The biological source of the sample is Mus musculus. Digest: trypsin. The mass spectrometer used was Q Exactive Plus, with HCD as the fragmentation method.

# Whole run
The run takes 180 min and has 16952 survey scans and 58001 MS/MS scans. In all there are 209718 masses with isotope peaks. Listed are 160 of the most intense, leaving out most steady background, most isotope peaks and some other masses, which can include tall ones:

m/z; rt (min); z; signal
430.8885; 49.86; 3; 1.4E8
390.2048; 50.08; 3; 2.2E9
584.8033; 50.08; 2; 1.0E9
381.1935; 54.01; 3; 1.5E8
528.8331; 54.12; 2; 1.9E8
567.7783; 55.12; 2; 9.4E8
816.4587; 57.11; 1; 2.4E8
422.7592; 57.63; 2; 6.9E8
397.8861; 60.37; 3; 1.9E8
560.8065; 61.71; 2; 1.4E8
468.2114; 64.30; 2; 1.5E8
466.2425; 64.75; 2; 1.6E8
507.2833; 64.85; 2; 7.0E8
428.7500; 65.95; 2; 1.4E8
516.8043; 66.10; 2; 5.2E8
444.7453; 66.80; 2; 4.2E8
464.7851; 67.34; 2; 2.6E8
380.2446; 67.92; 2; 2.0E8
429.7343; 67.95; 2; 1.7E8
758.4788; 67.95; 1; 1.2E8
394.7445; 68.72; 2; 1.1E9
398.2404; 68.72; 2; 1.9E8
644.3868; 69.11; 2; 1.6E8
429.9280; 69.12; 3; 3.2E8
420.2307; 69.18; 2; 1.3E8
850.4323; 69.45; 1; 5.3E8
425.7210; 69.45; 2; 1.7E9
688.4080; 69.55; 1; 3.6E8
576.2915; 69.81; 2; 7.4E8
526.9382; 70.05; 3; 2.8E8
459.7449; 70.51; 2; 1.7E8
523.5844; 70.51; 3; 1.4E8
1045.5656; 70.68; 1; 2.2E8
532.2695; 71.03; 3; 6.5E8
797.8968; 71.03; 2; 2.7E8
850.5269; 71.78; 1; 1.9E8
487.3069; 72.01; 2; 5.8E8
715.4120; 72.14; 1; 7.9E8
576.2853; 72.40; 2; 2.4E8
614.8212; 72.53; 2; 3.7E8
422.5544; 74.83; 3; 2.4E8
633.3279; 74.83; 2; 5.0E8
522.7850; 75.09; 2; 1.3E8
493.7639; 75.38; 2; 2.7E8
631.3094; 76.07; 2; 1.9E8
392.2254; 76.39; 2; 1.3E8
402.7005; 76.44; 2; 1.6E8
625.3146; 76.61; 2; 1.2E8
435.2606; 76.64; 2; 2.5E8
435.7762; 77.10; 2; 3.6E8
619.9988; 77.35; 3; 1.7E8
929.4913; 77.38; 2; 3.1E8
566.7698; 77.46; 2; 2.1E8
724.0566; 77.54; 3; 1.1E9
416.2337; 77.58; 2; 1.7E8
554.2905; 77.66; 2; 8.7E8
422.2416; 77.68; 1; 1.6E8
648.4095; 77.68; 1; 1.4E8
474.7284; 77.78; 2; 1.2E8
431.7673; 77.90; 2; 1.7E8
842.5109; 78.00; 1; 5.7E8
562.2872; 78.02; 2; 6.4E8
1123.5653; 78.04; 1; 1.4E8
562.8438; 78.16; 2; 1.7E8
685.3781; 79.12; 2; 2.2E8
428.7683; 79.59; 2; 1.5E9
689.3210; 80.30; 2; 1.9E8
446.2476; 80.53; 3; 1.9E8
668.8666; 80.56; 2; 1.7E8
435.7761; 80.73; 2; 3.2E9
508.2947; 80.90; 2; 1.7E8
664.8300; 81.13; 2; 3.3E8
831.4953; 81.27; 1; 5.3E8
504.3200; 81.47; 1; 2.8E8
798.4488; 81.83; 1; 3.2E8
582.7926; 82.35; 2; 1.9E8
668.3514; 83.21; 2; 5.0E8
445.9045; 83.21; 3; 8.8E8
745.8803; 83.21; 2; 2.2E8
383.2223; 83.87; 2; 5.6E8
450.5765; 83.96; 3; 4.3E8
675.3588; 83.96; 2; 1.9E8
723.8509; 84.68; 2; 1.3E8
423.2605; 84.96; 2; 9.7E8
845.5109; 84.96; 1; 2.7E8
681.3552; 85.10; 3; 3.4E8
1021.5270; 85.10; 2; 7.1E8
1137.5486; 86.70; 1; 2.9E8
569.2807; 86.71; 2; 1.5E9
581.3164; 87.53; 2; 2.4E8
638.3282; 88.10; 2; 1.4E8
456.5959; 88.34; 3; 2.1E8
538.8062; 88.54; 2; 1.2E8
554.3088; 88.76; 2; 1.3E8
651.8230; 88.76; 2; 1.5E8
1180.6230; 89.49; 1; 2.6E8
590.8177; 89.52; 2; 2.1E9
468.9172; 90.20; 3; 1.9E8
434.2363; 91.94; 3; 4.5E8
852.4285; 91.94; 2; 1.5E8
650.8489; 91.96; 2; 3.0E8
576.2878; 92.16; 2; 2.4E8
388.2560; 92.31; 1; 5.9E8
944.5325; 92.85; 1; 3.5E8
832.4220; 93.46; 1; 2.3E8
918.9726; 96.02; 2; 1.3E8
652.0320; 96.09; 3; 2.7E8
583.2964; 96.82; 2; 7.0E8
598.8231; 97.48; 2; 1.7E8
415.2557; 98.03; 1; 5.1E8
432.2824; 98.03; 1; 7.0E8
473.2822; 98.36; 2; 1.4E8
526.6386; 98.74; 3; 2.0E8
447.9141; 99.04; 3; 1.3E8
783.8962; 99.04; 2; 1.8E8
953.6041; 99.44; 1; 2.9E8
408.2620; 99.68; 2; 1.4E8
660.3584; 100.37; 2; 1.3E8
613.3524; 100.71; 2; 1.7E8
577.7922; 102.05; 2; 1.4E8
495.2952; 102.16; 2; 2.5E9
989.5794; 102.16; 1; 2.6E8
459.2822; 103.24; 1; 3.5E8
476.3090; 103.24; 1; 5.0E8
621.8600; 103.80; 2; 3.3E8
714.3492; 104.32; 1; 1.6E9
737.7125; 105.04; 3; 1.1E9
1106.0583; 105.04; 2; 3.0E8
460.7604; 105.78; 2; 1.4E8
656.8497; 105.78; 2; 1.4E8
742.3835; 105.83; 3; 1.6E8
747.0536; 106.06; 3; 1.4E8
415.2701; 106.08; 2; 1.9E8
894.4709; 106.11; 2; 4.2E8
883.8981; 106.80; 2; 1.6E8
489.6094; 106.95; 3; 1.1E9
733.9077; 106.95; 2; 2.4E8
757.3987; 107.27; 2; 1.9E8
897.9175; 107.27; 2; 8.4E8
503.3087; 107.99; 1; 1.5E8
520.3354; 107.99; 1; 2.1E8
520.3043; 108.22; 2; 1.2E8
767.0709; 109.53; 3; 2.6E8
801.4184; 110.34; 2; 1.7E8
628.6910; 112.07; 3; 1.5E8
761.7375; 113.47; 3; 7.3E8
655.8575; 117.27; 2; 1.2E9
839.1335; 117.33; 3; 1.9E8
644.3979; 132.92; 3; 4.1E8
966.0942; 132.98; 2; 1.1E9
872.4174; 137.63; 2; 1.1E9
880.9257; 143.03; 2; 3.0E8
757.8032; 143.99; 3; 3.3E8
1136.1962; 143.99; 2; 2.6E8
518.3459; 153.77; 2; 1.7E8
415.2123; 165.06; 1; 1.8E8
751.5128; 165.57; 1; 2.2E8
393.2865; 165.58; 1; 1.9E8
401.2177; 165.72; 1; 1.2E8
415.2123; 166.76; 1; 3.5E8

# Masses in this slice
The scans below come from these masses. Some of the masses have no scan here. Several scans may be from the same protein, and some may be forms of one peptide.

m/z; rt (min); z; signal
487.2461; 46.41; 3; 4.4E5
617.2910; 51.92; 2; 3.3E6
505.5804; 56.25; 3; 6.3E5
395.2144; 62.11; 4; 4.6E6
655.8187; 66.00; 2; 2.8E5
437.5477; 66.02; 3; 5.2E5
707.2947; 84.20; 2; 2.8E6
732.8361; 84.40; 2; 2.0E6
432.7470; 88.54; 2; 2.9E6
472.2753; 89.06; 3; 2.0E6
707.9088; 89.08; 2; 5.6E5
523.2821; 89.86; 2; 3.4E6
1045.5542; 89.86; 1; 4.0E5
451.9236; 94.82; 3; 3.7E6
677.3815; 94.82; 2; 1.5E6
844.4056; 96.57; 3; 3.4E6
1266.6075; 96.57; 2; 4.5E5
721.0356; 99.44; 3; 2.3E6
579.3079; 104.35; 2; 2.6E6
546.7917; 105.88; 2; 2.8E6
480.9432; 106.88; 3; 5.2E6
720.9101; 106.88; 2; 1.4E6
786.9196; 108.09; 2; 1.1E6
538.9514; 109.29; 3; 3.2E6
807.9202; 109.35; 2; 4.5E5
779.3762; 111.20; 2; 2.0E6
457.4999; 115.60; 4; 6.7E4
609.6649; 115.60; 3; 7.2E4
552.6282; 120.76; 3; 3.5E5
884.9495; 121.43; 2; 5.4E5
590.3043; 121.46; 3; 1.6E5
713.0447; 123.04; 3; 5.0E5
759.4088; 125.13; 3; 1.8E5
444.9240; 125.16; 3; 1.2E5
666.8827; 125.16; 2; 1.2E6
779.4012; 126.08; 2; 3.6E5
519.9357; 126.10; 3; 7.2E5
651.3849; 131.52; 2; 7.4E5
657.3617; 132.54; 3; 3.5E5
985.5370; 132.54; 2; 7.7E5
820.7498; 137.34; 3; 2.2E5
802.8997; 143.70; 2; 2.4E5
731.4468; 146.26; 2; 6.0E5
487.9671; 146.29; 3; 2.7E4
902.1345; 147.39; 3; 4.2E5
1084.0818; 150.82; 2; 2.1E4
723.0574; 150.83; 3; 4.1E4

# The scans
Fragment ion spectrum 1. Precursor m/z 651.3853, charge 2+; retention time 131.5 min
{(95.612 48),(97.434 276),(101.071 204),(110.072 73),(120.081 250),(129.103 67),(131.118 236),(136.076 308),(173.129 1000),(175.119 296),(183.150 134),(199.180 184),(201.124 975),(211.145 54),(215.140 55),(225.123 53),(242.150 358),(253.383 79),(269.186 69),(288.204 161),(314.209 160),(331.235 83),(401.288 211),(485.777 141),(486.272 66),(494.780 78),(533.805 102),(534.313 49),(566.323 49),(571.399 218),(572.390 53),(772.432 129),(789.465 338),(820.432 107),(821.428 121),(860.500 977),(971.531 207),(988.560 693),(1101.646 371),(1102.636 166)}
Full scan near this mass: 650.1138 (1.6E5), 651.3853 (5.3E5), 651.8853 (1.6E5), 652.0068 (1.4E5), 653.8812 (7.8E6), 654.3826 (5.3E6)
Rank 1: SLLQAW[Dioxidation]GLILR, good, 90%
Matched peaks: Imm-Q = 101.07 | a2 = 173.13 | y1 = 175.12 | b2 = 201.12 | internal-LQ = 242.15 | y2 = 288.20 | b3 = 314.21 | y3 = 401.29 | y8-NH3++ = 486.27 | y8++ = 494.78 | y5 = 571.40 | y6-NH3 = 772.43 | y6 = 789.47 | y7 = 860.50 | y8-NH3 = 971.53 | y8 = 988.56 | y9 = 1101.65

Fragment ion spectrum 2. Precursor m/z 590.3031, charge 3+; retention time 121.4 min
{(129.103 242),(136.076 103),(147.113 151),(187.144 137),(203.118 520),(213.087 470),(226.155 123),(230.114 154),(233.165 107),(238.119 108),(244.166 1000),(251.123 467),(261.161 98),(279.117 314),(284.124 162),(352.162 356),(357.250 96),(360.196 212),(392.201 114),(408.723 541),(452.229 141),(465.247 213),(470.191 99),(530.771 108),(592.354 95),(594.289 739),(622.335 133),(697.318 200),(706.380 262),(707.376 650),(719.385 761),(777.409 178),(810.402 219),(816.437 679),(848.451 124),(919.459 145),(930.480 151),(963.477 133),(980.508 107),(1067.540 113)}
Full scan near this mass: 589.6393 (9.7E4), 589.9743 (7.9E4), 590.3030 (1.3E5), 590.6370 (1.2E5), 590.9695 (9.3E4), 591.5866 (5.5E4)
Rank 1: FMLFATQNPPGLYGGR, good, 90%
Matched peaks: Imm-Y = 136.08 | a2 = 251.12 | b2 = 279.12 | y7++ = 360.20 | b3 = 392.20 | y8++ = 408.72 | y4 = 452.23 | y6 = 622.34 | y7 = 719.39 | y8 = 816.44 | y9 = 930.48

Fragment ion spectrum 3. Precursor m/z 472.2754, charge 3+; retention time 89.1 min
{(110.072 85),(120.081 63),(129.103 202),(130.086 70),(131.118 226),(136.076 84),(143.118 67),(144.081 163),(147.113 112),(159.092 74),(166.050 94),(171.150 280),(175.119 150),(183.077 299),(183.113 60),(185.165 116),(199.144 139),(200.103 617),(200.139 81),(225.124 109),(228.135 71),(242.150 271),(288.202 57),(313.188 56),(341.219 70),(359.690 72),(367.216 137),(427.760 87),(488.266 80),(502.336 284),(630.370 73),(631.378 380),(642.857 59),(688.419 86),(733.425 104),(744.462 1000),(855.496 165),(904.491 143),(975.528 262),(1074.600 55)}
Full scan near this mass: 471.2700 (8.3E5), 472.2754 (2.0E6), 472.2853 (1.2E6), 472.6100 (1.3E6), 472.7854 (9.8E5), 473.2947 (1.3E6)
Rank 1: LQVVASEWNLKK, firm, 99%
Matched peaks: y1-H2O = 129.10 | y1-NH3 = 130.09 | y1 = 147.11 | Imm-W = 159.09 | b2-NH3 = 225.12 | b2 = 242.15 | b3 = 341.22 | y8++ = 488.27 | y4 = 502.34 | y11-NH3++ = 642.86 | y5 = 688.42 | y7 = 904.49 | y8 = 975.53 | y9 = 1074.60

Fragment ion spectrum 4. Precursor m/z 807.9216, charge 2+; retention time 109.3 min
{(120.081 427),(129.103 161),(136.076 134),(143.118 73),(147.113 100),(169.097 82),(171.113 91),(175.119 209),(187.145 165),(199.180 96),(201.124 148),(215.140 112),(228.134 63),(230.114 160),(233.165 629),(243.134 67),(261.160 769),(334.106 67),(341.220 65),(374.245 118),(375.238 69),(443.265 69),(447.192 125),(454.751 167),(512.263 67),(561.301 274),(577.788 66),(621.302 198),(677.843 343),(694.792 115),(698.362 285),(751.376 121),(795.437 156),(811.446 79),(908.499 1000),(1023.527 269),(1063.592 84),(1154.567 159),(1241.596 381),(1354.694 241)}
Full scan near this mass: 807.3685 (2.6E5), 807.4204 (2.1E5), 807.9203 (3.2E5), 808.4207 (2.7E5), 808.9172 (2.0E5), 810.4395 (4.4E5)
Rank 1: LFLSMDPIHGEISR, firm, 99%
Matched peaks: Imm-F = 120.08 | y1 = 175.12 | internal-LS = 201.12 | internal-EI-CO = 215.14 | a2 = 233.17 | internal-EI = 243.13 | b2 = 261.16 | internal-SMD = 334.11 | b3 = 374.25 | y3 = 375.24 | b4-H2O = 443.27 | internal-LSMD = 447.19 | y8++ = 454.75 | y9++ = 512.26 | y5 = 561.30 | y10++ = 577.79 | y11++ = 621.30 | y12++ = 677.84 | y6 = 698.36 | y13++ = 751.38 | y7 = 811.45 | y8 = 908.50 | y9 = 1023.53 | y10 = 1154.57 | y11 = 1241.60 | y12 = 1354.69

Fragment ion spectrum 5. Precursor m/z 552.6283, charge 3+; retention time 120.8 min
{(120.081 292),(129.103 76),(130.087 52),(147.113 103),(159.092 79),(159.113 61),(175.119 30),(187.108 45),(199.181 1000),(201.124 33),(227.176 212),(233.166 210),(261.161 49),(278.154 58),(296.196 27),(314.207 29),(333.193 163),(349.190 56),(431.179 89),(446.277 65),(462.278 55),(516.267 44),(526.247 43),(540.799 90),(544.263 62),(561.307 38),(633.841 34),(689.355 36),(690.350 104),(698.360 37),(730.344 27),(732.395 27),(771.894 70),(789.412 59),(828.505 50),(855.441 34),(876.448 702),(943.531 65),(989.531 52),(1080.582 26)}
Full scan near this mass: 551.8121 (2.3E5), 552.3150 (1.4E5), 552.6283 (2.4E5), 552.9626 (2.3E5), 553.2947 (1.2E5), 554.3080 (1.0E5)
Rank 1: LFEWHDGPLVLAMK, firm, 99%
Matched peaks: Imm-F = 120.08 | y1-H2O = 129.10 | y1-NH3 = 130.09 | y1 = 147.11 | Imm-W = 159.09 | a2 = 233.17 | b2 = 261.16 | y2 = 278.15 | y3 = 349.19 | y4 = 462.28 | y10++ = 540.80 | y11++ = 633.84 | y12-H2O++ = 689.36 | y12++ = 698.36 | y13++ = 771.89 | y8 = 828.51 | y9 = 943.53 | y10 = 1080.58

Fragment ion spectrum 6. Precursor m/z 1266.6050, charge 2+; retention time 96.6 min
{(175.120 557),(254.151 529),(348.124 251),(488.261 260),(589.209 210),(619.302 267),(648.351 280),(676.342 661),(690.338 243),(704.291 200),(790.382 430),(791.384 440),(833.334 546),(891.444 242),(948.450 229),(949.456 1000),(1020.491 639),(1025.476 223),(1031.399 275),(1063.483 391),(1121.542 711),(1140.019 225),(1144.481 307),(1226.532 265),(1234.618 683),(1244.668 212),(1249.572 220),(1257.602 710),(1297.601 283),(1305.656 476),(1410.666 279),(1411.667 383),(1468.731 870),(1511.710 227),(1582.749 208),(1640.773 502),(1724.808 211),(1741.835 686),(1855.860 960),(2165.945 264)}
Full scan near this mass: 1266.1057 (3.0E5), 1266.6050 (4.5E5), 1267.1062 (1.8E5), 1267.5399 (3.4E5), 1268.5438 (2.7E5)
Rank 1: GPVLDGHNTGDYALTAGTTAMNAQR selected as M+1, firm, 99%
Matched peaks: y1 = 175.12 | b3 = 254.15 | y4 = 488.26 | y5 = 619.30 | a7 = 648.35 | b7 = 676.34 | y6 = 690.34 | b8 = 790.38 | y7 = 791.38 | b9 = 891.44 | b10 = 948.45 | y9 = 949.46 | y10 = 1020.49 | y20++ = 1025.48 | b11 = 1063.48 | y11 = 1121.54 | b12 = 1226.53 | y12 = 1234.62 | parent-NH3++ = 1257.60 | b13 = 1297.60 | y13 = 1305.66 | b14 = 1410.67 | b14 isotope = 1411.67 | y14 = 1468.73 | b15 = 1511.71 | b16 = 1582.75 | y16 = 1640.77 | y17-NH3 = 1724.81 | y17 = 1741.84 | y18 = 1855.86

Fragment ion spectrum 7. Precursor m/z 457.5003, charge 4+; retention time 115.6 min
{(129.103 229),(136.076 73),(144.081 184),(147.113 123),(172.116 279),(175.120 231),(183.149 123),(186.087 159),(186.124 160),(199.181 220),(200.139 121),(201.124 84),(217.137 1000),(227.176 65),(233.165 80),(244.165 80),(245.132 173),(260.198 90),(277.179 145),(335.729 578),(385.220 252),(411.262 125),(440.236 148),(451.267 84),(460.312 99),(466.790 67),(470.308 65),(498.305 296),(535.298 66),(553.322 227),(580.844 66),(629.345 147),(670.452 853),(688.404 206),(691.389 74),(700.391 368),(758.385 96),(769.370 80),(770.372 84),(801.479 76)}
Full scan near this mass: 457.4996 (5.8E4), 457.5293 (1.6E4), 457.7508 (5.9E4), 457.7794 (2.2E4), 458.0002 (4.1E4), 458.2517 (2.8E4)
Rank 1: LRDLMEAANIFLQHR, firm, 99%
Matched peaks: y1 = 175.12 | b3 = 385.22 | y3 = 440.24 | a4 = 470.31 | b4 = 498.31 | y9++ = 535.30 | y4 = 553.32 | b5 = 629.35 | y5 = 700.39 | b6 = 758.39

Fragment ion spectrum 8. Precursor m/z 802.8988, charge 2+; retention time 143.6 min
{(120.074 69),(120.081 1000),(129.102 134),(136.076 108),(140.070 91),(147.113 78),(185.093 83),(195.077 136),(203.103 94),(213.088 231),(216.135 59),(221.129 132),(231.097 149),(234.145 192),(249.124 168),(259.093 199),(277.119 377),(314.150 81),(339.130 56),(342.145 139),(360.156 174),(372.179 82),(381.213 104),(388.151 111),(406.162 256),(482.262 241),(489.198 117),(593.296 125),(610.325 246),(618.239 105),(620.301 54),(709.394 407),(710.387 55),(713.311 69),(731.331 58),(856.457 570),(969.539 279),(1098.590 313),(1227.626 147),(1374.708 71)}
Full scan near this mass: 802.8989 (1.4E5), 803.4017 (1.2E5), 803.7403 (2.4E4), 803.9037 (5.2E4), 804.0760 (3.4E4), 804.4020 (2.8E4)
Rank 1: ETFEELFVQTFSK, firm, 99%
Matched peaks: Imm-F = 120.08 | y1-H2O = 129.10 | y1 = 147.11 | a2 = 203.10 | b2-H2O = 213.09 | y2-H2O = 216.14 | internal-TF-CO = 221.13 | b2 = 231.10 | y2 = 234.15 | internal-TF = 249.12 | internal-EE = 259.09 | internal-FE = 277.12 | b3-H2O = 360.16 | internal-EEL = 372.18 | y3 = 381.21 | internal-FEE-H2O = 388.15 | internal-FEE = 406.16 | y4 = 482.26 | b4-H2O = 489.20 | y5-NH3 = 593.30 | y5 = 610.33 | b5-H2O = 618.24 | y6 = 709.39 | b6-H2O = 731.33 | y7 = 856.46 | y8 = 969.54 | y9 = 1098.59 | y10 = 1227.63 | y11 = 1374.71

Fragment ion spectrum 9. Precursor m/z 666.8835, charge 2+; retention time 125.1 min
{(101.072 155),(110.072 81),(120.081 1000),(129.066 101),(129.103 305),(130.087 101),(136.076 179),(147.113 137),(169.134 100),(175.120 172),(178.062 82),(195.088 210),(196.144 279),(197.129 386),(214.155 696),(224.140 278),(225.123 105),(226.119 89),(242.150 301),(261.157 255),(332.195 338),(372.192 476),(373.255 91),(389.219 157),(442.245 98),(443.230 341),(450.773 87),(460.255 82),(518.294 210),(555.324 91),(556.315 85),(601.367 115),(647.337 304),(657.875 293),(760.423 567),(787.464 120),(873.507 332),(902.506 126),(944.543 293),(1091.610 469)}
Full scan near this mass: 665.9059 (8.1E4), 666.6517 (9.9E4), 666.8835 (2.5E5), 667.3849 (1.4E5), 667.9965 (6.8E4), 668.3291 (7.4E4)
Rank 1: QLFALLESVANK, firm, 99%
Matched peaks: a1 = 101.07 | Imm-F = 120.08 | y1-H2O = 129.10 | y1-NH3 = 130.09 | y1 = 147.11 | a2 = 214.16 | b2-H2O = 224.14 | b2-NH3 = 225.12 | b2 = 242.15 | y2 = 261.16 | y3 = 332.20 | b3-NH3 = 372.19 | b3 = 389.22 | b4-H2O = 442.25 | b4-NH3 = 443.23 | b4 = 460.26 | y5 = 518.29 | b5-NH3 = 556.32 | y6 = 647.34 | parent-H2O++ = 657.88 | y7 = 760.42 | y8 = 873.51 | b8 = 902.51 | y9 = 944.54 | y10 = 1091.61

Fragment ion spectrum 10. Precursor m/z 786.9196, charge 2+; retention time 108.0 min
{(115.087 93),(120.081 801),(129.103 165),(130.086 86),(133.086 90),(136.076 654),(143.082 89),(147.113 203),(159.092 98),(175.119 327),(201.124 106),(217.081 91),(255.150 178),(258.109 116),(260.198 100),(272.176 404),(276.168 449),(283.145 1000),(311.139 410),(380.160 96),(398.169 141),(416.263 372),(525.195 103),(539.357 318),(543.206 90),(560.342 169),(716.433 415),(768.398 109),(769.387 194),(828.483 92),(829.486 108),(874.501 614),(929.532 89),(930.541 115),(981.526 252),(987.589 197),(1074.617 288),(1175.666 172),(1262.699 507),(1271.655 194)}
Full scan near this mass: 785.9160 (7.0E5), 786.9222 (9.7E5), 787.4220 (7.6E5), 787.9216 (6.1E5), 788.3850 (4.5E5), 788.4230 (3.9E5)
Rank 1: FYSTSLSAGVSNVLK, firm, 99%
Matched peaks: Imm-F = 120.08 | y1-H2O = 129.10 | y1-NH3 = 130.09 | Imm-Y = 136.08 | y1 = 147.11 | internal-SL = 201.12 | y2 = 260.20 | a2 = 283.15 | b2 = 311.14 | b3-H2O = 380.16 | b3 = 398.17 | y5 = 560.34 | y7 = 716.43 | y9 = 874.50 | y10 = 987.59 | y11 = 1074.62 | y12 = 1175.67 | y13 = 1262.70

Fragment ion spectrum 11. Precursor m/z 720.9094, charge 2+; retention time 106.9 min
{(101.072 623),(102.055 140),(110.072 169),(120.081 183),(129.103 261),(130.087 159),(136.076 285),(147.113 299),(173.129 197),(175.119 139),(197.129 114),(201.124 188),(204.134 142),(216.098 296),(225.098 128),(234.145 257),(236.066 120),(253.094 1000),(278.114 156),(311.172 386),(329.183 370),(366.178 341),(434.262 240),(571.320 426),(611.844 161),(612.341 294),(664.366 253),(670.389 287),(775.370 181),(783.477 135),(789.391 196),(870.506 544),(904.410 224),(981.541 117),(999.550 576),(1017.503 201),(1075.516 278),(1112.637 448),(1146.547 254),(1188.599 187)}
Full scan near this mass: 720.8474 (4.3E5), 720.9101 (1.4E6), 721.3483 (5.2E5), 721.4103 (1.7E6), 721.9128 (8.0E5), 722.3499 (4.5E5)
Rank 1: ISQLESLVHSLSK, firm, 99%
Matched peaks: Imm-Q = 101.07 | Imm-E = 102.06 | Imm-H = 110.07 | y1-H2O = 129.10 | y1-NH3 = 130.09 | y1 = 147.11 | a2 = 173.13 | b2 = 201.12 | internal-SQ = 216.10 | internal-HS = 225.10 | y2 = 234.15 | b3-H2O = 311.17 | b3 = 329.18 | y4 = 434.26 | y11-H2O++ = 611.84 | y11-NH3++ = 612.34 | y12++ = 664.37 | y6 = 670.39 | y7 = 783.48 | y9-H2O = 981.54 | y9 = 999.55 | y10 = 1112.64

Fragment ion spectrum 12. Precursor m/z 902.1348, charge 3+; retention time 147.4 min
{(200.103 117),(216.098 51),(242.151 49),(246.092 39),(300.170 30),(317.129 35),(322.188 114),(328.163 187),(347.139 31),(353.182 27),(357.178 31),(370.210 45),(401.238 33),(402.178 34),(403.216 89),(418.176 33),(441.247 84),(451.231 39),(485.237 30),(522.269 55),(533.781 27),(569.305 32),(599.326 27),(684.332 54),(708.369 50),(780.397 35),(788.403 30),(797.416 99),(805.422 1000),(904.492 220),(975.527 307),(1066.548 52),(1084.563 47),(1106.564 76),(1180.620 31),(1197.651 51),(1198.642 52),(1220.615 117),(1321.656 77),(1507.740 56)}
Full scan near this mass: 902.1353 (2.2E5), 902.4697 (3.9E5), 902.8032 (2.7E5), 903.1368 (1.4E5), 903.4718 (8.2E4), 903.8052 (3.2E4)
Rank 1: AQQLQDISSLLWTNMAVPSVAEFR, firm, 99%
Matched peaks: b2 = 200.10 | internal-TN = 216.10 | internal-QL = 242.15 | internal-NM = 246.09 | a3 = 300.17 | internal-NMA = 317.13 | y2 = 322.19 | b3 = 328.16 | internal-TNM = 347.14 | internal-LQD = 357.18 | internal-QQL = 370.21 | internal-ISSL = 401.24 | internal-WTN = 402.18 | y7++ = 403.22 | internal-TNMA = 418.18 | b4 = 441.25 | y3 = 451.23 | internal-QLQD = 485.24 | y4 = 522.27 | b5 = 569.31 | b6 = 684.33 | y6 = 708.37 | b7-NH3 = 780.40 | y7-NH3 = 788.40 | b7 = 797.42 | y7 = 805.42 | y8 = 904.49 | y9 = 975.53 | b10-H2O = 1066.55 | b10 = 1084.56 | y10 = 1106.56 | b11-NH3 = 1180.62 | b11 = 1197.65 | y11 = 1220.62 | y12 = 1321.66 | y13 = 1507.74

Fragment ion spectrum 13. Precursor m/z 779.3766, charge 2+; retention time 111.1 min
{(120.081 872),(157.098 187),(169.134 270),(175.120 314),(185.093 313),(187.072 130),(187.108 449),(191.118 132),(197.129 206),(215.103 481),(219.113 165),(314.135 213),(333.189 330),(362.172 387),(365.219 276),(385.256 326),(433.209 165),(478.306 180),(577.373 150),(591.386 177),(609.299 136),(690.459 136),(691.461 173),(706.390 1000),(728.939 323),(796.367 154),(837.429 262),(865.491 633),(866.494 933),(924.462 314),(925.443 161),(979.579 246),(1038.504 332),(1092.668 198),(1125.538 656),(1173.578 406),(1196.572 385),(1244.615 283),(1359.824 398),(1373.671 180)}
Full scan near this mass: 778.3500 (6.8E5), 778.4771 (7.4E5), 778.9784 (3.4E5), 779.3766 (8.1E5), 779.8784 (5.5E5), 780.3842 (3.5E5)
Rank 1: DVFASNSMPYIGTR, firm, 99%
Matched peaks: Imm-F = 120.08 | y1 = 175.12 | a2 = 187.11 | internal-FA-CO = 191.12 | b2 = 215.10 | internal-FA = 219.11 | y3 = 333.19 | b3 = 362.17 | b4 = 433.21 | y6 = 706.39 | y7 = 837.43 | y8 = 924.46 | y9 = 1038.50 | y10 = 1125.54 | y11 = 1196.57

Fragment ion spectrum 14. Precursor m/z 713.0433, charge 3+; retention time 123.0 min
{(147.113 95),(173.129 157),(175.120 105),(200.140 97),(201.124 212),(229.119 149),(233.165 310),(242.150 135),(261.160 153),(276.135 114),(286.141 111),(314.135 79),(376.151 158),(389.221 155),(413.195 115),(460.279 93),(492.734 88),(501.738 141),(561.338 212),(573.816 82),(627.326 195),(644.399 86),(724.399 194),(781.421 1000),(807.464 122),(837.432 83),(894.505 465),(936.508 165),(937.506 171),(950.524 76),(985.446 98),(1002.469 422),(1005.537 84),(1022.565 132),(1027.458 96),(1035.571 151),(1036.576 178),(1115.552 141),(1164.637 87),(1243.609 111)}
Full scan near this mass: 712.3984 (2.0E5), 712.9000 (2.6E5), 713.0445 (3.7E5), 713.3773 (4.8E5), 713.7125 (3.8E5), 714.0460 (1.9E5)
Rank 1: QFHITPYDIQIGYSVLSR, firm, 99%
Matched peaks: internal-LS-CO = 173.13 | y1 = 175.12 | internal-LS = 201.12 | internal-DI = 229.12 | internal-IQ = 242.15 | b2 = 276.14 | internal-PYD = 376.15 | b3 = 413.20 | b8-H2O++ = 492.73 | b8++ = 501.74 | y5 = 561.34 | b5 = 627.33 | y6 = 724.40 | y7 = 781.42 | y8 = 894.51 | b8-NH3 = 985.45 | b8 = 1002.47 | y9-NH3 = 1005.54 | y9 = 1022.57 | b9 = 1115.55 | b10 = 1243.61

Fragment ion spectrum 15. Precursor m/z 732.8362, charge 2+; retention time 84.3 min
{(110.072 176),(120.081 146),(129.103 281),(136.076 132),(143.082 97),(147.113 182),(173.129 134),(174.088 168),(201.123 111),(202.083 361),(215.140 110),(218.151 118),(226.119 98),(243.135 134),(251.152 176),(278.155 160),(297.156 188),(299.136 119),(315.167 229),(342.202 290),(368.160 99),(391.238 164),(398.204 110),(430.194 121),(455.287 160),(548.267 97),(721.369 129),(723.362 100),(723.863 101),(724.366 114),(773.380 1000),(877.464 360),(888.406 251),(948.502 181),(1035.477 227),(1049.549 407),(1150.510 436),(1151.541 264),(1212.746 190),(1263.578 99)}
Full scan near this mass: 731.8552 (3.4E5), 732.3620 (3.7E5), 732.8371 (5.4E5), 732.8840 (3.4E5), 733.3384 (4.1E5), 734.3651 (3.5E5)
Rank 1: NSLDFDPQSDQAK, firm, 99%
Matched peaks: Imm-F = 120.08 | y1-H2O = 129.10 | y1 = 147.11 | a2 = 174.09 | y2-NH3 = 201.12 | b2 = 202.08 | y2 = 218.15 | internal-PQ = 226.12 | b3-H2O = 297.16 | b3 = 315.17 | b4 = 430.19 | y5 = 548.27 | y7 = 773.38 | y8 = 888.41 | y9 = 1035.48 | y10 = 1150.51 | y11 = 1263.58

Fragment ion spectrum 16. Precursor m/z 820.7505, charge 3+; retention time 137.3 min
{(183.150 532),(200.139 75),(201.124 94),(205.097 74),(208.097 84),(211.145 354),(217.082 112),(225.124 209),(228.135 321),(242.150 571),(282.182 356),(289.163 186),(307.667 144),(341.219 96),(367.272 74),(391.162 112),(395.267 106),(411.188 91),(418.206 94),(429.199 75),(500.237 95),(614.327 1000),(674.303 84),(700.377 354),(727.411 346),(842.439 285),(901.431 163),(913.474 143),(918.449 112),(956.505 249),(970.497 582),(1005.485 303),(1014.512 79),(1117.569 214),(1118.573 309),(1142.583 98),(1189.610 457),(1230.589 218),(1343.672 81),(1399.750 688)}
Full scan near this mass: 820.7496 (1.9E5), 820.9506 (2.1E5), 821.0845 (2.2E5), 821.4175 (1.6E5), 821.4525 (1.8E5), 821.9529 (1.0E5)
Rank 1: INLSEQTDITDLFGADLPVEGGR, firm, 99%
Matched peaks: internal-LP-CO = 183.15 | a2 = 200.14 | internal-LS = 201.12 | internal-FG = 205.10 | internal-LP = 211.15 | internal-SE = 217.08 | b2 = 228.14 | y3 = 289.16 | y6++ = 307.67 | b3 = 341.22 | internal-FGAD = 391.16 | y4 = 418.21 | y6 = 614.33 | y7 = 727.41 | y8 = 842.44 | b8 = 901.43 | y9 = 913.47 | y10 = 970.50 | b9 = 1014.51 | y11 = 1117.57 | b11 = 1230.59 | b12 = 1343.67

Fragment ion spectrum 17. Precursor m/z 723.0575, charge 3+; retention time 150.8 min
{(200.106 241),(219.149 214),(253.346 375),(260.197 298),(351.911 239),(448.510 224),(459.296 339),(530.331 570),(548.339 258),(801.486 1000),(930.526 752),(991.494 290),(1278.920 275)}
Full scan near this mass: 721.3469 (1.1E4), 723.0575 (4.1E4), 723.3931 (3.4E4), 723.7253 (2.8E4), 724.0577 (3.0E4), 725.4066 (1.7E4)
Rank 1: MTENALLFAFVEGTLAQAIK, good, 90%
Matched peaks: internal-AQ = 200.11 | y2 = 260.20 | y4 = 459.30 | y5 = 530.33 | y8 = 801.49 | y9 = 930.53 | b9 = 991.49

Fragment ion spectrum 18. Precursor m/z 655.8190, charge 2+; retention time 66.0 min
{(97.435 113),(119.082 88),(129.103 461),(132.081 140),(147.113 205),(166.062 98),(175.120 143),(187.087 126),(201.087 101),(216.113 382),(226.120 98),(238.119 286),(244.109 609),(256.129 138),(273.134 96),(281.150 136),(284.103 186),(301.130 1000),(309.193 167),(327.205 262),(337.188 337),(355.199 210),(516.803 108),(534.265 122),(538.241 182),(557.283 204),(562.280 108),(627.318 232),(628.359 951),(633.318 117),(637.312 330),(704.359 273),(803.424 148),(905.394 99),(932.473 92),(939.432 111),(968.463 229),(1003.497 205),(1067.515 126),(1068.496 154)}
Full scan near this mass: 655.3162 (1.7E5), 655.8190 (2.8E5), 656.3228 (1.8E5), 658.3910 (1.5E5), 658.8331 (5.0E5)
Rank 1: GWVEEQNHGVR, good, 90%
Matched peaks: y1 = 175.12 | a2 = 216.11 | b2 = 244.11 | y9++ = 534.27 | y8 = 968.46 | y9 = 1067.52

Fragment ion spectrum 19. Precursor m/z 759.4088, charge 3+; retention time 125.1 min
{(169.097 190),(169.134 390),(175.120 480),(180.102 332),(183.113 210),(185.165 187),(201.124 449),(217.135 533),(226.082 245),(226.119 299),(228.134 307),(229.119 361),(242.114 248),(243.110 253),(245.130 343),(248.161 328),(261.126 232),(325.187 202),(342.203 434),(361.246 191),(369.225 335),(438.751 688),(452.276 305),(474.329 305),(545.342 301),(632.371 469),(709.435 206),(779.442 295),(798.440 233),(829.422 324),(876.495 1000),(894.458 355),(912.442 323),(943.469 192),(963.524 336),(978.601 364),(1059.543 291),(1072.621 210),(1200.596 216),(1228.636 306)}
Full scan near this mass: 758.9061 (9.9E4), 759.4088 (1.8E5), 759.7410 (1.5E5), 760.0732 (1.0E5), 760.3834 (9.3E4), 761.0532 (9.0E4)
Rank 1: IDIFPAKENGDLSPFSGISLR, firm, 99%
Matched peaks: internal-PA = 169.10 | y1 = 175.12 | a2 = 201.12 | internal-FP-CO = 217.14 | b2 = 229.12 | internal-FP = 245.13 | b3 = 342.20 | y8++ = 438.75 | y5 = 545.34 | y6 = 632.37 | y7 = 779.44 | y8 = 876.50 | y17++ = 894.46 | y9 = 963.52 | b11 = 1200.60

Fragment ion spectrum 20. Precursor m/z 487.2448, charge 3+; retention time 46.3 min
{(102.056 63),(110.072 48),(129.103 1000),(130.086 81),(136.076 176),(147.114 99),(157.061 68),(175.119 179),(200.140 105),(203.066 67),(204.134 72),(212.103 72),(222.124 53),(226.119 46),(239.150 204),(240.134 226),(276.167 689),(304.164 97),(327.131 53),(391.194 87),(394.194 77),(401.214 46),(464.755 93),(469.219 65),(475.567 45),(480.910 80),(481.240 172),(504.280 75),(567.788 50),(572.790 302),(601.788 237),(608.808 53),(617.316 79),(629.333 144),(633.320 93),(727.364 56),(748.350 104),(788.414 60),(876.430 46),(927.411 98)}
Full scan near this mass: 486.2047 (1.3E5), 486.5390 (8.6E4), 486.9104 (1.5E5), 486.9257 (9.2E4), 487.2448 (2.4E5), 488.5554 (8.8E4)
Rank 1: QKPNDKDELDTR selected as M+1, good, 90%
Matched peaks: Imm-E = 102.06 | y1 = 175.12 | internal-PN = 212.10 | b4-NH3++ = 226.12 | b2-H2O = 239.15 | b2-NH3 = 240.13 | y2 = 276.17 | internal-PND = 327.13 | y3 = 391.19 | b8-H2O++ = 469.22 | parent-H2O+++ = 480.91 | parent-NH3+++ = 481.24 | y4 = 504.28 | y10++ = 601.79 | y5 = 633.32 | y6 = 748.35

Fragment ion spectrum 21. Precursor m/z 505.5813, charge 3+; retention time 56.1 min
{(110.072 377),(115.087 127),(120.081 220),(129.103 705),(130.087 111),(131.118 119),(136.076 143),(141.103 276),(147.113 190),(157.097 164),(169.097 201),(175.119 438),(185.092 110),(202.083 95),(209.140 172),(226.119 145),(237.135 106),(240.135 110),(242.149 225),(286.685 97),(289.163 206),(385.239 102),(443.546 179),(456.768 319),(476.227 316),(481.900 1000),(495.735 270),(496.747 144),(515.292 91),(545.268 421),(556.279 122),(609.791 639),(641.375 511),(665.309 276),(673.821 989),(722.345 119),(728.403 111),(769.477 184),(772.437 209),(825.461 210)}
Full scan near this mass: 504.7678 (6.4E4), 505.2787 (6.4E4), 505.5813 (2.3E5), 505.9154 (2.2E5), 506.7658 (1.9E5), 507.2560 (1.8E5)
Rank 1: APQEVSEAERENR, firm, 99%
Matched peaks: a2 = 141.10 | b2 = 169.10 | y1 = 175.12 | y2 = 289.16 | y12+++ = 481.90 | y8++ = 495.74 | y9++ = 545.27 | y10++ = 609.79 | y11-NH3++ = 665.31 | y11++ = 673.82 | y12++ = 722.35

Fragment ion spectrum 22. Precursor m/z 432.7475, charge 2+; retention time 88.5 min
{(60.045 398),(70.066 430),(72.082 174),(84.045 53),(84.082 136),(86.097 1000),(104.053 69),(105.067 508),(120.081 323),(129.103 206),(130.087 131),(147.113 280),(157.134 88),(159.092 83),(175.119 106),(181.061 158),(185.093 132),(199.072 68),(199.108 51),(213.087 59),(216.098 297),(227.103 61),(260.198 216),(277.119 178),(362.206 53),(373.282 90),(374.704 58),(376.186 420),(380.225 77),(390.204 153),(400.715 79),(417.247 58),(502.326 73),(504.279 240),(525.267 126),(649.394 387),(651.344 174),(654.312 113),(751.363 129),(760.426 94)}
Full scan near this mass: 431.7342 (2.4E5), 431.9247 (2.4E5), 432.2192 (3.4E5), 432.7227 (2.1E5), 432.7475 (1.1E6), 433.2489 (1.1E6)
Rank 1: SQFEILK, tentative, 50% / SQFELLK, tentative, 50%
The sequence fits with Ile and with Leu.
Matched peaks under the best match: a1 = 60.05 | Imm-E-H2O = 84.05 | Imm-K-NH3 = 84.08 | Imm-L/I = 86.10 | Imm-F = 120.08 | y1-H2O = 129.10 | y1-NH3 = 130.09 | y1 = 147.11 | b2-NH3 = 199.07 | b2 = 216.10 | y2 = 260.20 | internal-FE = 277.12 | y3 = 373.28 | y6-H2O++ = 380.23 | internal-FEI = 390.20 | y4 = 502.33 | y5 = 649.39 | y6-NH3 = 760.43

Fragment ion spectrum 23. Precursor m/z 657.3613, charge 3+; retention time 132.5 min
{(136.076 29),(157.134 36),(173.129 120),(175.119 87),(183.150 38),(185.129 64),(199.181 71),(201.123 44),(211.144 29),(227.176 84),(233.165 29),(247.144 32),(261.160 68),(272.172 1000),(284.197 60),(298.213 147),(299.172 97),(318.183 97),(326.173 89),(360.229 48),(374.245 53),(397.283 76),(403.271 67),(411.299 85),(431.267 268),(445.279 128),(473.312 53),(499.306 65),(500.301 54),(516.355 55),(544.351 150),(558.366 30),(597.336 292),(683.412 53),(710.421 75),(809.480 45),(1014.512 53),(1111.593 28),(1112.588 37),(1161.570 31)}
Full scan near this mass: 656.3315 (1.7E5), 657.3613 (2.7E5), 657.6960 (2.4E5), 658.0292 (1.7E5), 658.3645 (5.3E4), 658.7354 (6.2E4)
Rank 1: ILQTNITDDFVIPLDPR, firm, 99%
Matched peaks: y1 = 175.12 | internal-IP-CO = 183.15 | a2 = 199.18 | internal-IP = 211.14 | b2 = 227.18 | internal-FV = 247.14 | y2 = 272.17 | y5++ = 299.17 | internal-PLD = 326.17 | internal-FVI = 360.23 | y5 = 597.34 | b6 = 683.41 | y6 = 710.42 | b9 = 1014.51 | b10 = 1161.57

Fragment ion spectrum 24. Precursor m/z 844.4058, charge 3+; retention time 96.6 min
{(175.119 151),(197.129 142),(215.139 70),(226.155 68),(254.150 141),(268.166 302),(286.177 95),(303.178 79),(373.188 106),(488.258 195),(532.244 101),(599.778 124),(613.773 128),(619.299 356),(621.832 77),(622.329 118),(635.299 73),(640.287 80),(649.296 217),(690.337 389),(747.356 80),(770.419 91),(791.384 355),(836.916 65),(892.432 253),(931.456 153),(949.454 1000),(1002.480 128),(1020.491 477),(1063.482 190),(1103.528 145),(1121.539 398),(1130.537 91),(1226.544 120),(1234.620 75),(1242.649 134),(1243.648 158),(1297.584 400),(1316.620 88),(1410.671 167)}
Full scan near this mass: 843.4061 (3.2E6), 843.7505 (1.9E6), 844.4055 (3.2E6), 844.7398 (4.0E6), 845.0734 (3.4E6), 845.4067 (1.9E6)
Rank 1: GPVLDGHNTGDYALTAGTTAMNAQR, firm, 99%
Matched peaks: y1 = 175.12 | internal-PV = 197.13 | internal-LT = 215.14 | a3 = 226.16 | b3 = 254.15 | internal-ALT-H2O = 268.17 | internal-ALT = 286.18 | y2 = 303.18 | y4 = 488.26 | b11++ = 532.24 | b12++ = 613.77 | y5 = 619.30 | b13-H2O++ = 640.29 | b13++ = 649.30 | y6 = 690.34 | b15-H2O++ = 747.36 | y7 = 791.38 | y8 = 892.43 | y9 = 949.45 | y10-H2O = 1002.48 | y10 = 1020.49 | b11 = 1063.48 | y11-H2O = 1103.53 | y11 = 1121.54 | b12 = 1226.54 | y12 = 1234.62 | b13 = 1297.58 | b14 = 1410.67

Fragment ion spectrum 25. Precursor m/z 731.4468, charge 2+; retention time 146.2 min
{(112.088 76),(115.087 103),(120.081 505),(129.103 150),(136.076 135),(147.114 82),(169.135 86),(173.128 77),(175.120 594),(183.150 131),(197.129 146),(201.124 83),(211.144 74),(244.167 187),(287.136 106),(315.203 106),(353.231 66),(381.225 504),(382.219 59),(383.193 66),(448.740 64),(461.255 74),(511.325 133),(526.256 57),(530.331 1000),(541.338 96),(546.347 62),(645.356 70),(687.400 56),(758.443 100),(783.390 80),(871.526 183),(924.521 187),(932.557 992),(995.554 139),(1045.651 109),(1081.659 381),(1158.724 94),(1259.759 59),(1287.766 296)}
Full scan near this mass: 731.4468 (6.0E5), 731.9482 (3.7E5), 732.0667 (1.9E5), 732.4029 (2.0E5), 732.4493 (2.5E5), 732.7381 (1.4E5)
Rank 1: [Gln->pyro-Glu]-QLRPILLDLLER, firm, 99%
Matched peaks: Imm-R-NH3 = 112.09 | y1 = 175.12 | internal-PI-CO = 183.15 | a2 = 197.13 | internal-PI = 211.14 | y2-NH3 = 287.14 | a3 = 353.23 | b3 = 381.23 | b4-NH3 = 461.26 | y4 = 530.33 | y9++ = 541.34 | y5 = 645.36 | y6 = 758.44 | y7 = 871.53 | b8 = 932.56 | b9 = 1045.65 | y9 = 1081.66 | b10 = 1158.72 | b11 = 1287.77
Apparently also in the isolation window: GVPVAEEVSALFAGELNPVAPK, 3+, precursor 732.06. Ions: y1 = 147.11 | y2 = 244.17 | y3 = 315.20 | y5 = 511.33 | y9 = 924.52 | y10 = 995.55

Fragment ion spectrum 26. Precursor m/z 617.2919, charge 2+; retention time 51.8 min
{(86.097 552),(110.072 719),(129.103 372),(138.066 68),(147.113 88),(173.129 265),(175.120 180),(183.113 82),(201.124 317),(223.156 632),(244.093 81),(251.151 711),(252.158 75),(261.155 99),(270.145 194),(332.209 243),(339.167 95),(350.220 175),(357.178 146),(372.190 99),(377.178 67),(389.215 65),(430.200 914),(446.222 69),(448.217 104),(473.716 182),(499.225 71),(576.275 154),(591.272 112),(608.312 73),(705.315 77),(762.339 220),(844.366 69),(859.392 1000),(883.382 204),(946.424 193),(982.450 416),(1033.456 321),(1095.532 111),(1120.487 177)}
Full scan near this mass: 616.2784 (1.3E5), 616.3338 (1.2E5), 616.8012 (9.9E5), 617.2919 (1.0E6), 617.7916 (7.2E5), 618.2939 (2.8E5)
Rank 1: LSSSPGEQASDR, firm, 99%
Matched peaks: Imm-L/I = 86.10 | a2 = 173.13 | y1 = 175.12 | b2-H2O = 183.11 | b2 = 201.12 | b3-H2O = 270.15 | b4-H2O = 357.18 | y3 = 377.18 | y8++ = 430.20 | y4 = 448.22 | y9++ = 473.72 | y5 = 576.28 | y6 = 705.32 | y7 = 762.34 | y8 = 859.39 | y9 = 946.42 | y10 = 1033.46 | y11 = 1120.49

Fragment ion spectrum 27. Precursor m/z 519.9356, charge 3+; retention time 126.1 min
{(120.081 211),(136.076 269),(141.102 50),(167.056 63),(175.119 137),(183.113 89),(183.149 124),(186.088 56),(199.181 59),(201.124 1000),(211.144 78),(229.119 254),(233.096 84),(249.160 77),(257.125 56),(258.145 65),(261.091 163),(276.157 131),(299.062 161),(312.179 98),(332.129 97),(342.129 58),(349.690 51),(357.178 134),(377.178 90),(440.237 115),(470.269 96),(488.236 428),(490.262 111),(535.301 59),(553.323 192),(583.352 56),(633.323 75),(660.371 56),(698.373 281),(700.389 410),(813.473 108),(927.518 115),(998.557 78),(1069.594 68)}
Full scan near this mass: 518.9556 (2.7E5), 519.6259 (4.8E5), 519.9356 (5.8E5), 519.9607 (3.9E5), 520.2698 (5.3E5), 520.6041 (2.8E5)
Compared with scan 7, the neutral mass is about 269.19 Da lighter. Recurring here: scan 7's y1, y3, y4, y5 and y9++. Shifted by that mass: scan 7's b4 to 229.12 (b2 here).
Rank 1: DLMEAANIFLQHR, firm, 99%
Matched peaks: Imm-F = 120.08 | y1 = 175.12 | internal-AN = 186.09 | a2 = 201.12 | b2 = 229.12 | internal-ME-CO = 233.10 | internal-AAN = 257.13 | internal-ME = 261.09 | y2 = 312.18 | internal-MEA = 332.13 | y3 = 440.24 | y9++ = 535.30 | y4 = 553.32 | y5 = 700.39 | y6 = 813.47 | y7 = 927.52 | y8 = 998.56 | y9 = 1069.59

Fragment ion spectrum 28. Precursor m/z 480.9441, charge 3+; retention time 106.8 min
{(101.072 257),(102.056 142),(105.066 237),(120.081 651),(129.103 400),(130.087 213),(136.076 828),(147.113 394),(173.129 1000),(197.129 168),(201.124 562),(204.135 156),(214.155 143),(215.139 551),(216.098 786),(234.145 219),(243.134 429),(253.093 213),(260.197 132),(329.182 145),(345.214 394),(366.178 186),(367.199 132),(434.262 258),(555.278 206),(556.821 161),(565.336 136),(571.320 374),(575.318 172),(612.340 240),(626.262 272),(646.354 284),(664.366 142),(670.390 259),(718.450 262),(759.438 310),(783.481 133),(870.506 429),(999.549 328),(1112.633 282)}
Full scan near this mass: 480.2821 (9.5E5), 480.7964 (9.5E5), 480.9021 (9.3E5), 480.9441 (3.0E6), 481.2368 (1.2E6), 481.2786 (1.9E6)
Same neutral mass as scan 11, at another charge and at about the same time. Recurring here: scan 11's y1, y2, y4, y6, y7, y9, y10 and y12++.
Rank 1: ISQLESLVHSLSK, firm, 99%
Matched peaks: Imm-Q = 101.07 | Imm-E = 102.06 | y1-H2O = 129.10 | y1-NH3 = 130.09 | y1 = 147.11 | a2 = 173.13 | b2 = 201.12 | internal-LE-CO = 215.14 | internal-SQ = 216.10 | y2 = 234.15 | internal-LE = 243.13 | b3 = 329.18 | y4 = 434.26 | y10++ = 556.82 | y5 = 571.32 | y11-NH3++ = 612.34 | y12++ = 664.37 | y6 = 670.39 | y7 = 783.48 | y9 = 999.55 | y10 = 1112.63

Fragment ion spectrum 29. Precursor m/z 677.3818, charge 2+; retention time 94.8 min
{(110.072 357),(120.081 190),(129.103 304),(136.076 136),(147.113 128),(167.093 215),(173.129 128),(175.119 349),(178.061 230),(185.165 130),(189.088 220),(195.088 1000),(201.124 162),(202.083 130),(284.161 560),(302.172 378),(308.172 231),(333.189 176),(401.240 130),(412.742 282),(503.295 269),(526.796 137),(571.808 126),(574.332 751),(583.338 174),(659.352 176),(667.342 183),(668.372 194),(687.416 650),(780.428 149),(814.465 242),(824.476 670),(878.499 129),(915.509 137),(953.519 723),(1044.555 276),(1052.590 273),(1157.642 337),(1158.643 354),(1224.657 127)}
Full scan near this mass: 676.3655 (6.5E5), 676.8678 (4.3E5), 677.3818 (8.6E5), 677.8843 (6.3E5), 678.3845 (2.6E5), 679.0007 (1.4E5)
Rank 1: TSLVEHLAAVTGR, firm, 99%
Matched peaks: Imm-H = 110.07 | internal-SL-CO = 173.13 | y1 = 175.12 | b2 = 189.09 | internal-SL = 201.12 | b3-H2O = 284.16 | b3 = 302.17 | y3 = 333.19 | b4 = 401.24 | y8++ = 412.74 | y5 = 503.30 | y10++ = 526.80 | y6 = 574.33 | y11++ = 583.34 | b6 = 667.34 | parent-H2O++ = 668.37 | y7 = 687.42 | b7 = 780.43 | y8 = 824.48 | y9 = 953.52 | y10 = 1052.59

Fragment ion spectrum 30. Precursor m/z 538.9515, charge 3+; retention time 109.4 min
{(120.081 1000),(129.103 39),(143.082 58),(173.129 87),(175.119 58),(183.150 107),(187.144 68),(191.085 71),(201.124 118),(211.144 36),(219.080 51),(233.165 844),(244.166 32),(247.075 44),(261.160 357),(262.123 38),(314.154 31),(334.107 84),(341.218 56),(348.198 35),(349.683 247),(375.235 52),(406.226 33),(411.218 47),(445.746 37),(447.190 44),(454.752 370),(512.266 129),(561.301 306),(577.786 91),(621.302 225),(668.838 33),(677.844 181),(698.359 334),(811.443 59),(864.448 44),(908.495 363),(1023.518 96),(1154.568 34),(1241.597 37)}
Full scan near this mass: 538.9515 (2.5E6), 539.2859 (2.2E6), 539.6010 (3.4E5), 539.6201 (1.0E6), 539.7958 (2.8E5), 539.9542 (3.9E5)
Same neutral mass as scan 4, in a different charge state and at about the same time. Shared peaks include scan 4's y8++, y9, y9++, y10, y10++, y11, y11++ and y12++.
Rank 1: LFLSMDPIHGEISR, firm, 99%
Matched peaks: Imm-F = 120.08 | internal-LS-CO = 173.13 | y1 = 175.12 | internal-PI-CO = 183.15 | internal-SM-CO = 191.09 | internal-LS = 201.12 | internal-PI = 211.14 | internal-SM = 219.08 | a2 = 233.17 | internal-MD = 247.08 | b2 = 261.16 | internal-SMD = 334.11 | y6++ = 349.68 | y3 = 375.24 | y7++ = 406.23 | y8-H2O++ = 445.75 | internal-LSMD = 447.19 | y8++ = 454.75 | y9++ = 512.27 | y5 = 561.30 | y10++ = 577.79 | y11++ = 621.30 | y12-H2O++ = 668.84 | y12++ = 677.84 | y6 = 698.36 | y7 = 811.44 | y8 = 908.50 | y9 = 1023.52 | y10 = 1154.57 | y11 = 1241.60

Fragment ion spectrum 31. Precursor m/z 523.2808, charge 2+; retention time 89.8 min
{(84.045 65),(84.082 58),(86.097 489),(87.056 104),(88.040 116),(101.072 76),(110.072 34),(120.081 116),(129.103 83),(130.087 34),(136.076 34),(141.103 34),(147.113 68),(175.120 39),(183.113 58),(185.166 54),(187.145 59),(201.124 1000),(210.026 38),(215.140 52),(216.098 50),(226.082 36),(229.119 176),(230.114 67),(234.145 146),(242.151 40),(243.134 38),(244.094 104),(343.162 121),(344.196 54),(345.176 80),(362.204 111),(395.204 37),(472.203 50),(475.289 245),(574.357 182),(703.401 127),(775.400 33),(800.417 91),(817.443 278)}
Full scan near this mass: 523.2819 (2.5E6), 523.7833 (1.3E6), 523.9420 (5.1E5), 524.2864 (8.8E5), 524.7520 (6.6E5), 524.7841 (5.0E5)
Rank 1: DLNEVLQSK, firm, 99%
Matched peaks: Imm-E-H2O = 84.05 | Imm-K-NH3 = 84.08 | Imm-L/I = 86.10 | Imm-N = 87.06 | a1 = 88.04 | Imm-Q = 101.07 | y1-H2O = 129.10 | y1-NH3 = 130.09 | y1 = 147.11 | a2 = 201.12 | internal-QS = 216.10 | internal-NE-H2O = 226.08 | b2 = 229.12 | y2 = 234.15 | internal-LQ = 242.15 | internal-NE = 244.09 | b3 = 343.16 | y3-H2O = 344.20 | y3-NH3 = 345.18 | y3 = 362.20 | b4 = 472.20 | y4 = 475.29 | y5 = 574.36 | y6 = 703.40 | y7-NH3 = 800.42 | y7 = 817.44

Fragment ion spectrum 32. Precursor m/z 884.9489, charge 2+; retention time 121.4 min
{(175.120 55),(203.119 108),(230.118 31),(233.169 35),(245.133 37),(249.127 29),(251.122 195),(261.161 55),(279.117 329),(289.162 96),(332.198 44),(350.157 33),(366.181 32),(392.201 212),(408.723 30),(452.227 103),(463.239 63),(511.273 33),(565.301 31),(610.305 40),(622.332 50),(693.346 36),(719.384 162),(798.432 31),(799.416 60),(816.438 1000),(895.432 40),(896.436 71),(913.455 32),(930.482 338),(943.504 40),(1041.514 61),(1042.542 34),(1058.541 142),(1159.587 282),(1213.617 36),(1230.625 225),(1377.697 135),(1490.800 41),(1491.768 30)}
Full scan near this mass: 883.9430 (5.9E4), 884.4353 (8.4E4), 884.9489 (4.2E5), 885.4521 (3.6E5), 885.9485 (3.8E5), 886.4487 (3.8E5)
Same neutral mass as scan 2, in a different charge state and at about the same time. Shared peaks include scan 2's b2, b3, y4, y6, y7, y8, y8++ and y9.
Rank 1: FMLFATQNPPGLYGGR, firm, 99%
Matched peaks: y1 = 175.12 | internal-ML = 245.13 | a2 = 251.12 | internal-LF = 261.16 | b2 = 279.12 | y3 = 289.16 | internal-LFA = 332.20 | internal-NPPG = 366.18 | b3 = 392.20 | y8++ = 408.72 | y4 = 452.23 | internal-MLFA = 463.24 | b5 = 610.31 | y6 = 622.33 | b6-H2O = 693.35 | y7 = 719.38 | y8-NH3 = 799.42 | y8 = 816.44 | y9-NH3 = 913.46 | y9 = 930.48 | y10-NH3 = 1041.51 | y10 = 1058.54 | y11 = 1159.59 | y12 = 1230.63 | y13 = 1377.70

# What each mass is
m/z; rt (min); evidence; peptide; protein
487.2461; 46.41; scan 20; QKPNDKDELDTR selected as M+1; Mdn1
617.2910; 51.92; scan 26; LSSSPGEQASDR; Mdn1
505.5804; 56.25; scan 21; APQEVSEAERENR; Mdn1
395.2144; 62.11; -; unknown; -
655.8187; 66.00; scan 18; GWVEEQNHGVR; Senp2
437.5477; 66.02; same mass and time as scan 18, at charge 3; GWVEEQNHGVR; Senp2
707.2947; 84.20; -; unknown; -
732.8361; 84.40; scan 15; NSLDFDPQSDQAK; Mdn1
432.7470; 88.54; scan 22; SQFEILK (I or L uncertain); Ddx27 (or a close relative)
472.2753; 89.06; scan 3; LQVVASEWNLKK; Mdn1
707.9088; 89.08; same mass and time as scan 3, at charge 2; LQVVASEWNLKK; Mdn1
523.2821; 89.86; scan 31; DLNEVLQSK; Mdn1
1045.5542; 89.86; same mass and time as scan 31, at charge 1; DLNEVLQSK; Mdn1
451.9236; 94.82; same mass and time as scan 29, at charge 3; TSLVEHLAAVTGR; Mdn1
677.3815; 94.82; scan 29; TSLVEHLAAVTGR; Mdn1
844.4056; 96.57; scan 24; GPVLDGHNTGDYALTAGTTAMNAQR; Mdn1
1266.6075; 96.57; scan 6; GPVLDGHNTGDYALTAGTTAMNAQR selected as M+1; Mdn1
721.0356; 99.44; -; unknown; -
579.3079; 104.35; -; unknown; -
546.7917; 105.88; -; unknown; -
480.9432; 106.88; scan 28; ISQLESLVHSLSK; Mdn1
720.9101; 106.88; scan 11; ISQLESLVHSLSK; Mdn1
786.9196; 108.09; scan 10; FYSTSLSAGVSNVLK; Mdn1
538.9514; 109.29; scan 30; LFLSMDPIHGEISR; Mdn1
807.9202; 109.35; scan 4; LFLSMDPIHGEISR; Mdn1
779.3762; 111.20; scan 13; DVFASNSMPYIGTR; Mdn1
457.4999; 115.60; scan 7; LRDLMEAANIFLQHR; Mdn1
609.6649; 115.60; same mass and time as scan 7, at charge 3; LRDLMEAANIFLQHR; Mdn1
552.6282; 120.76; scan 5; LFEWHDGPLVLAMK; Mdn1
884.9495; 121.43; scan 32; FMLFATQNPPGLYGGR; Mdn1
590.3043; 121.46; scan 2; FMLFATQNPPGLYGGR; Mdn1
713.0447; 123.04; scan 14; QFHITPYDIQIGYSVLSR; Mdn1
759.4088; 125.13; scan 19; IDIFPAKENGDLSPFSGISLR; Plcg1
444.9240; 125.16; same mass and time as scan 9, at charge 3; QLFALLESVANK; Mdn1
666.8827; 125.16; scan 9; QLFALLESVANK; Mdn1
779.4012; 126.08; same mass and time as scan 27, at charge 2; DLMEAANIFLQHR; Mdn1
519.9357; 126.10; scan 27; DLMEAANIFLQHR; Mdn1
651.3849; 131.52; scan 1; SLLQAW[Dioxidation]GLILR; Mdn1
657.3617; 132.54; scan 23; ILQTNITDDFVIPLDPR; Mdn1
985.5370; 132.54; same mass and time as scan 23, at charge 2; ILQTNITDDFVIPLDPR; Mdn1
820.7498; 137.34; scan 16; INLSEQTDITDLFGADLPVEGGR; Mdn1
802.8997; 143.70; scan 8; ETFEELFVQTFSK; Mdn1
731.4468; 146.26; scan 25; [Gln->pyro-Glu]-QLRPILLDLLER; Mdn1
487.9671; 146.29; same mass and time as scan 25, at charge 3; [Gln->pyro-Glu]-QLRPILLDLLER; Mdn1
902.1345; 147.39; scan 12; AQQLQDISSLLWTNMAVPSVAEFR; Mdn1
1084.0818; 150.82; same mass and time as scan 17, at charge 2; MTENALLFAFVEGTLAQAIK; Mdn1
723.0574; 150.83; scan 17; MTENALLFAFVEGTLAQAIK; Mdn1

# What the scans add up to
- Scans 1, 2, 3, 4, 5, 6, 7, 8, 9, 10, 11, 12, 13, 14, 15, 16, 17, 20, 21, 23, 24, 25, 26, 27, 28, 29, 30, 31 and 32: 25 peptides of Midasin (Mdn1, A2ANY6). These scans cover residues 64-75, 145-159, 278-289, 336-348, 480-488, 521-533, 727-739, 805-824, 1185-1200, 1430-1455, 1709-1733, 1772-1794, 1991-2022, 2283-2296, 2562-2593, 2604-2628, 2843-2865, 3097-3120 and 3292-3304 of its 5589 residues.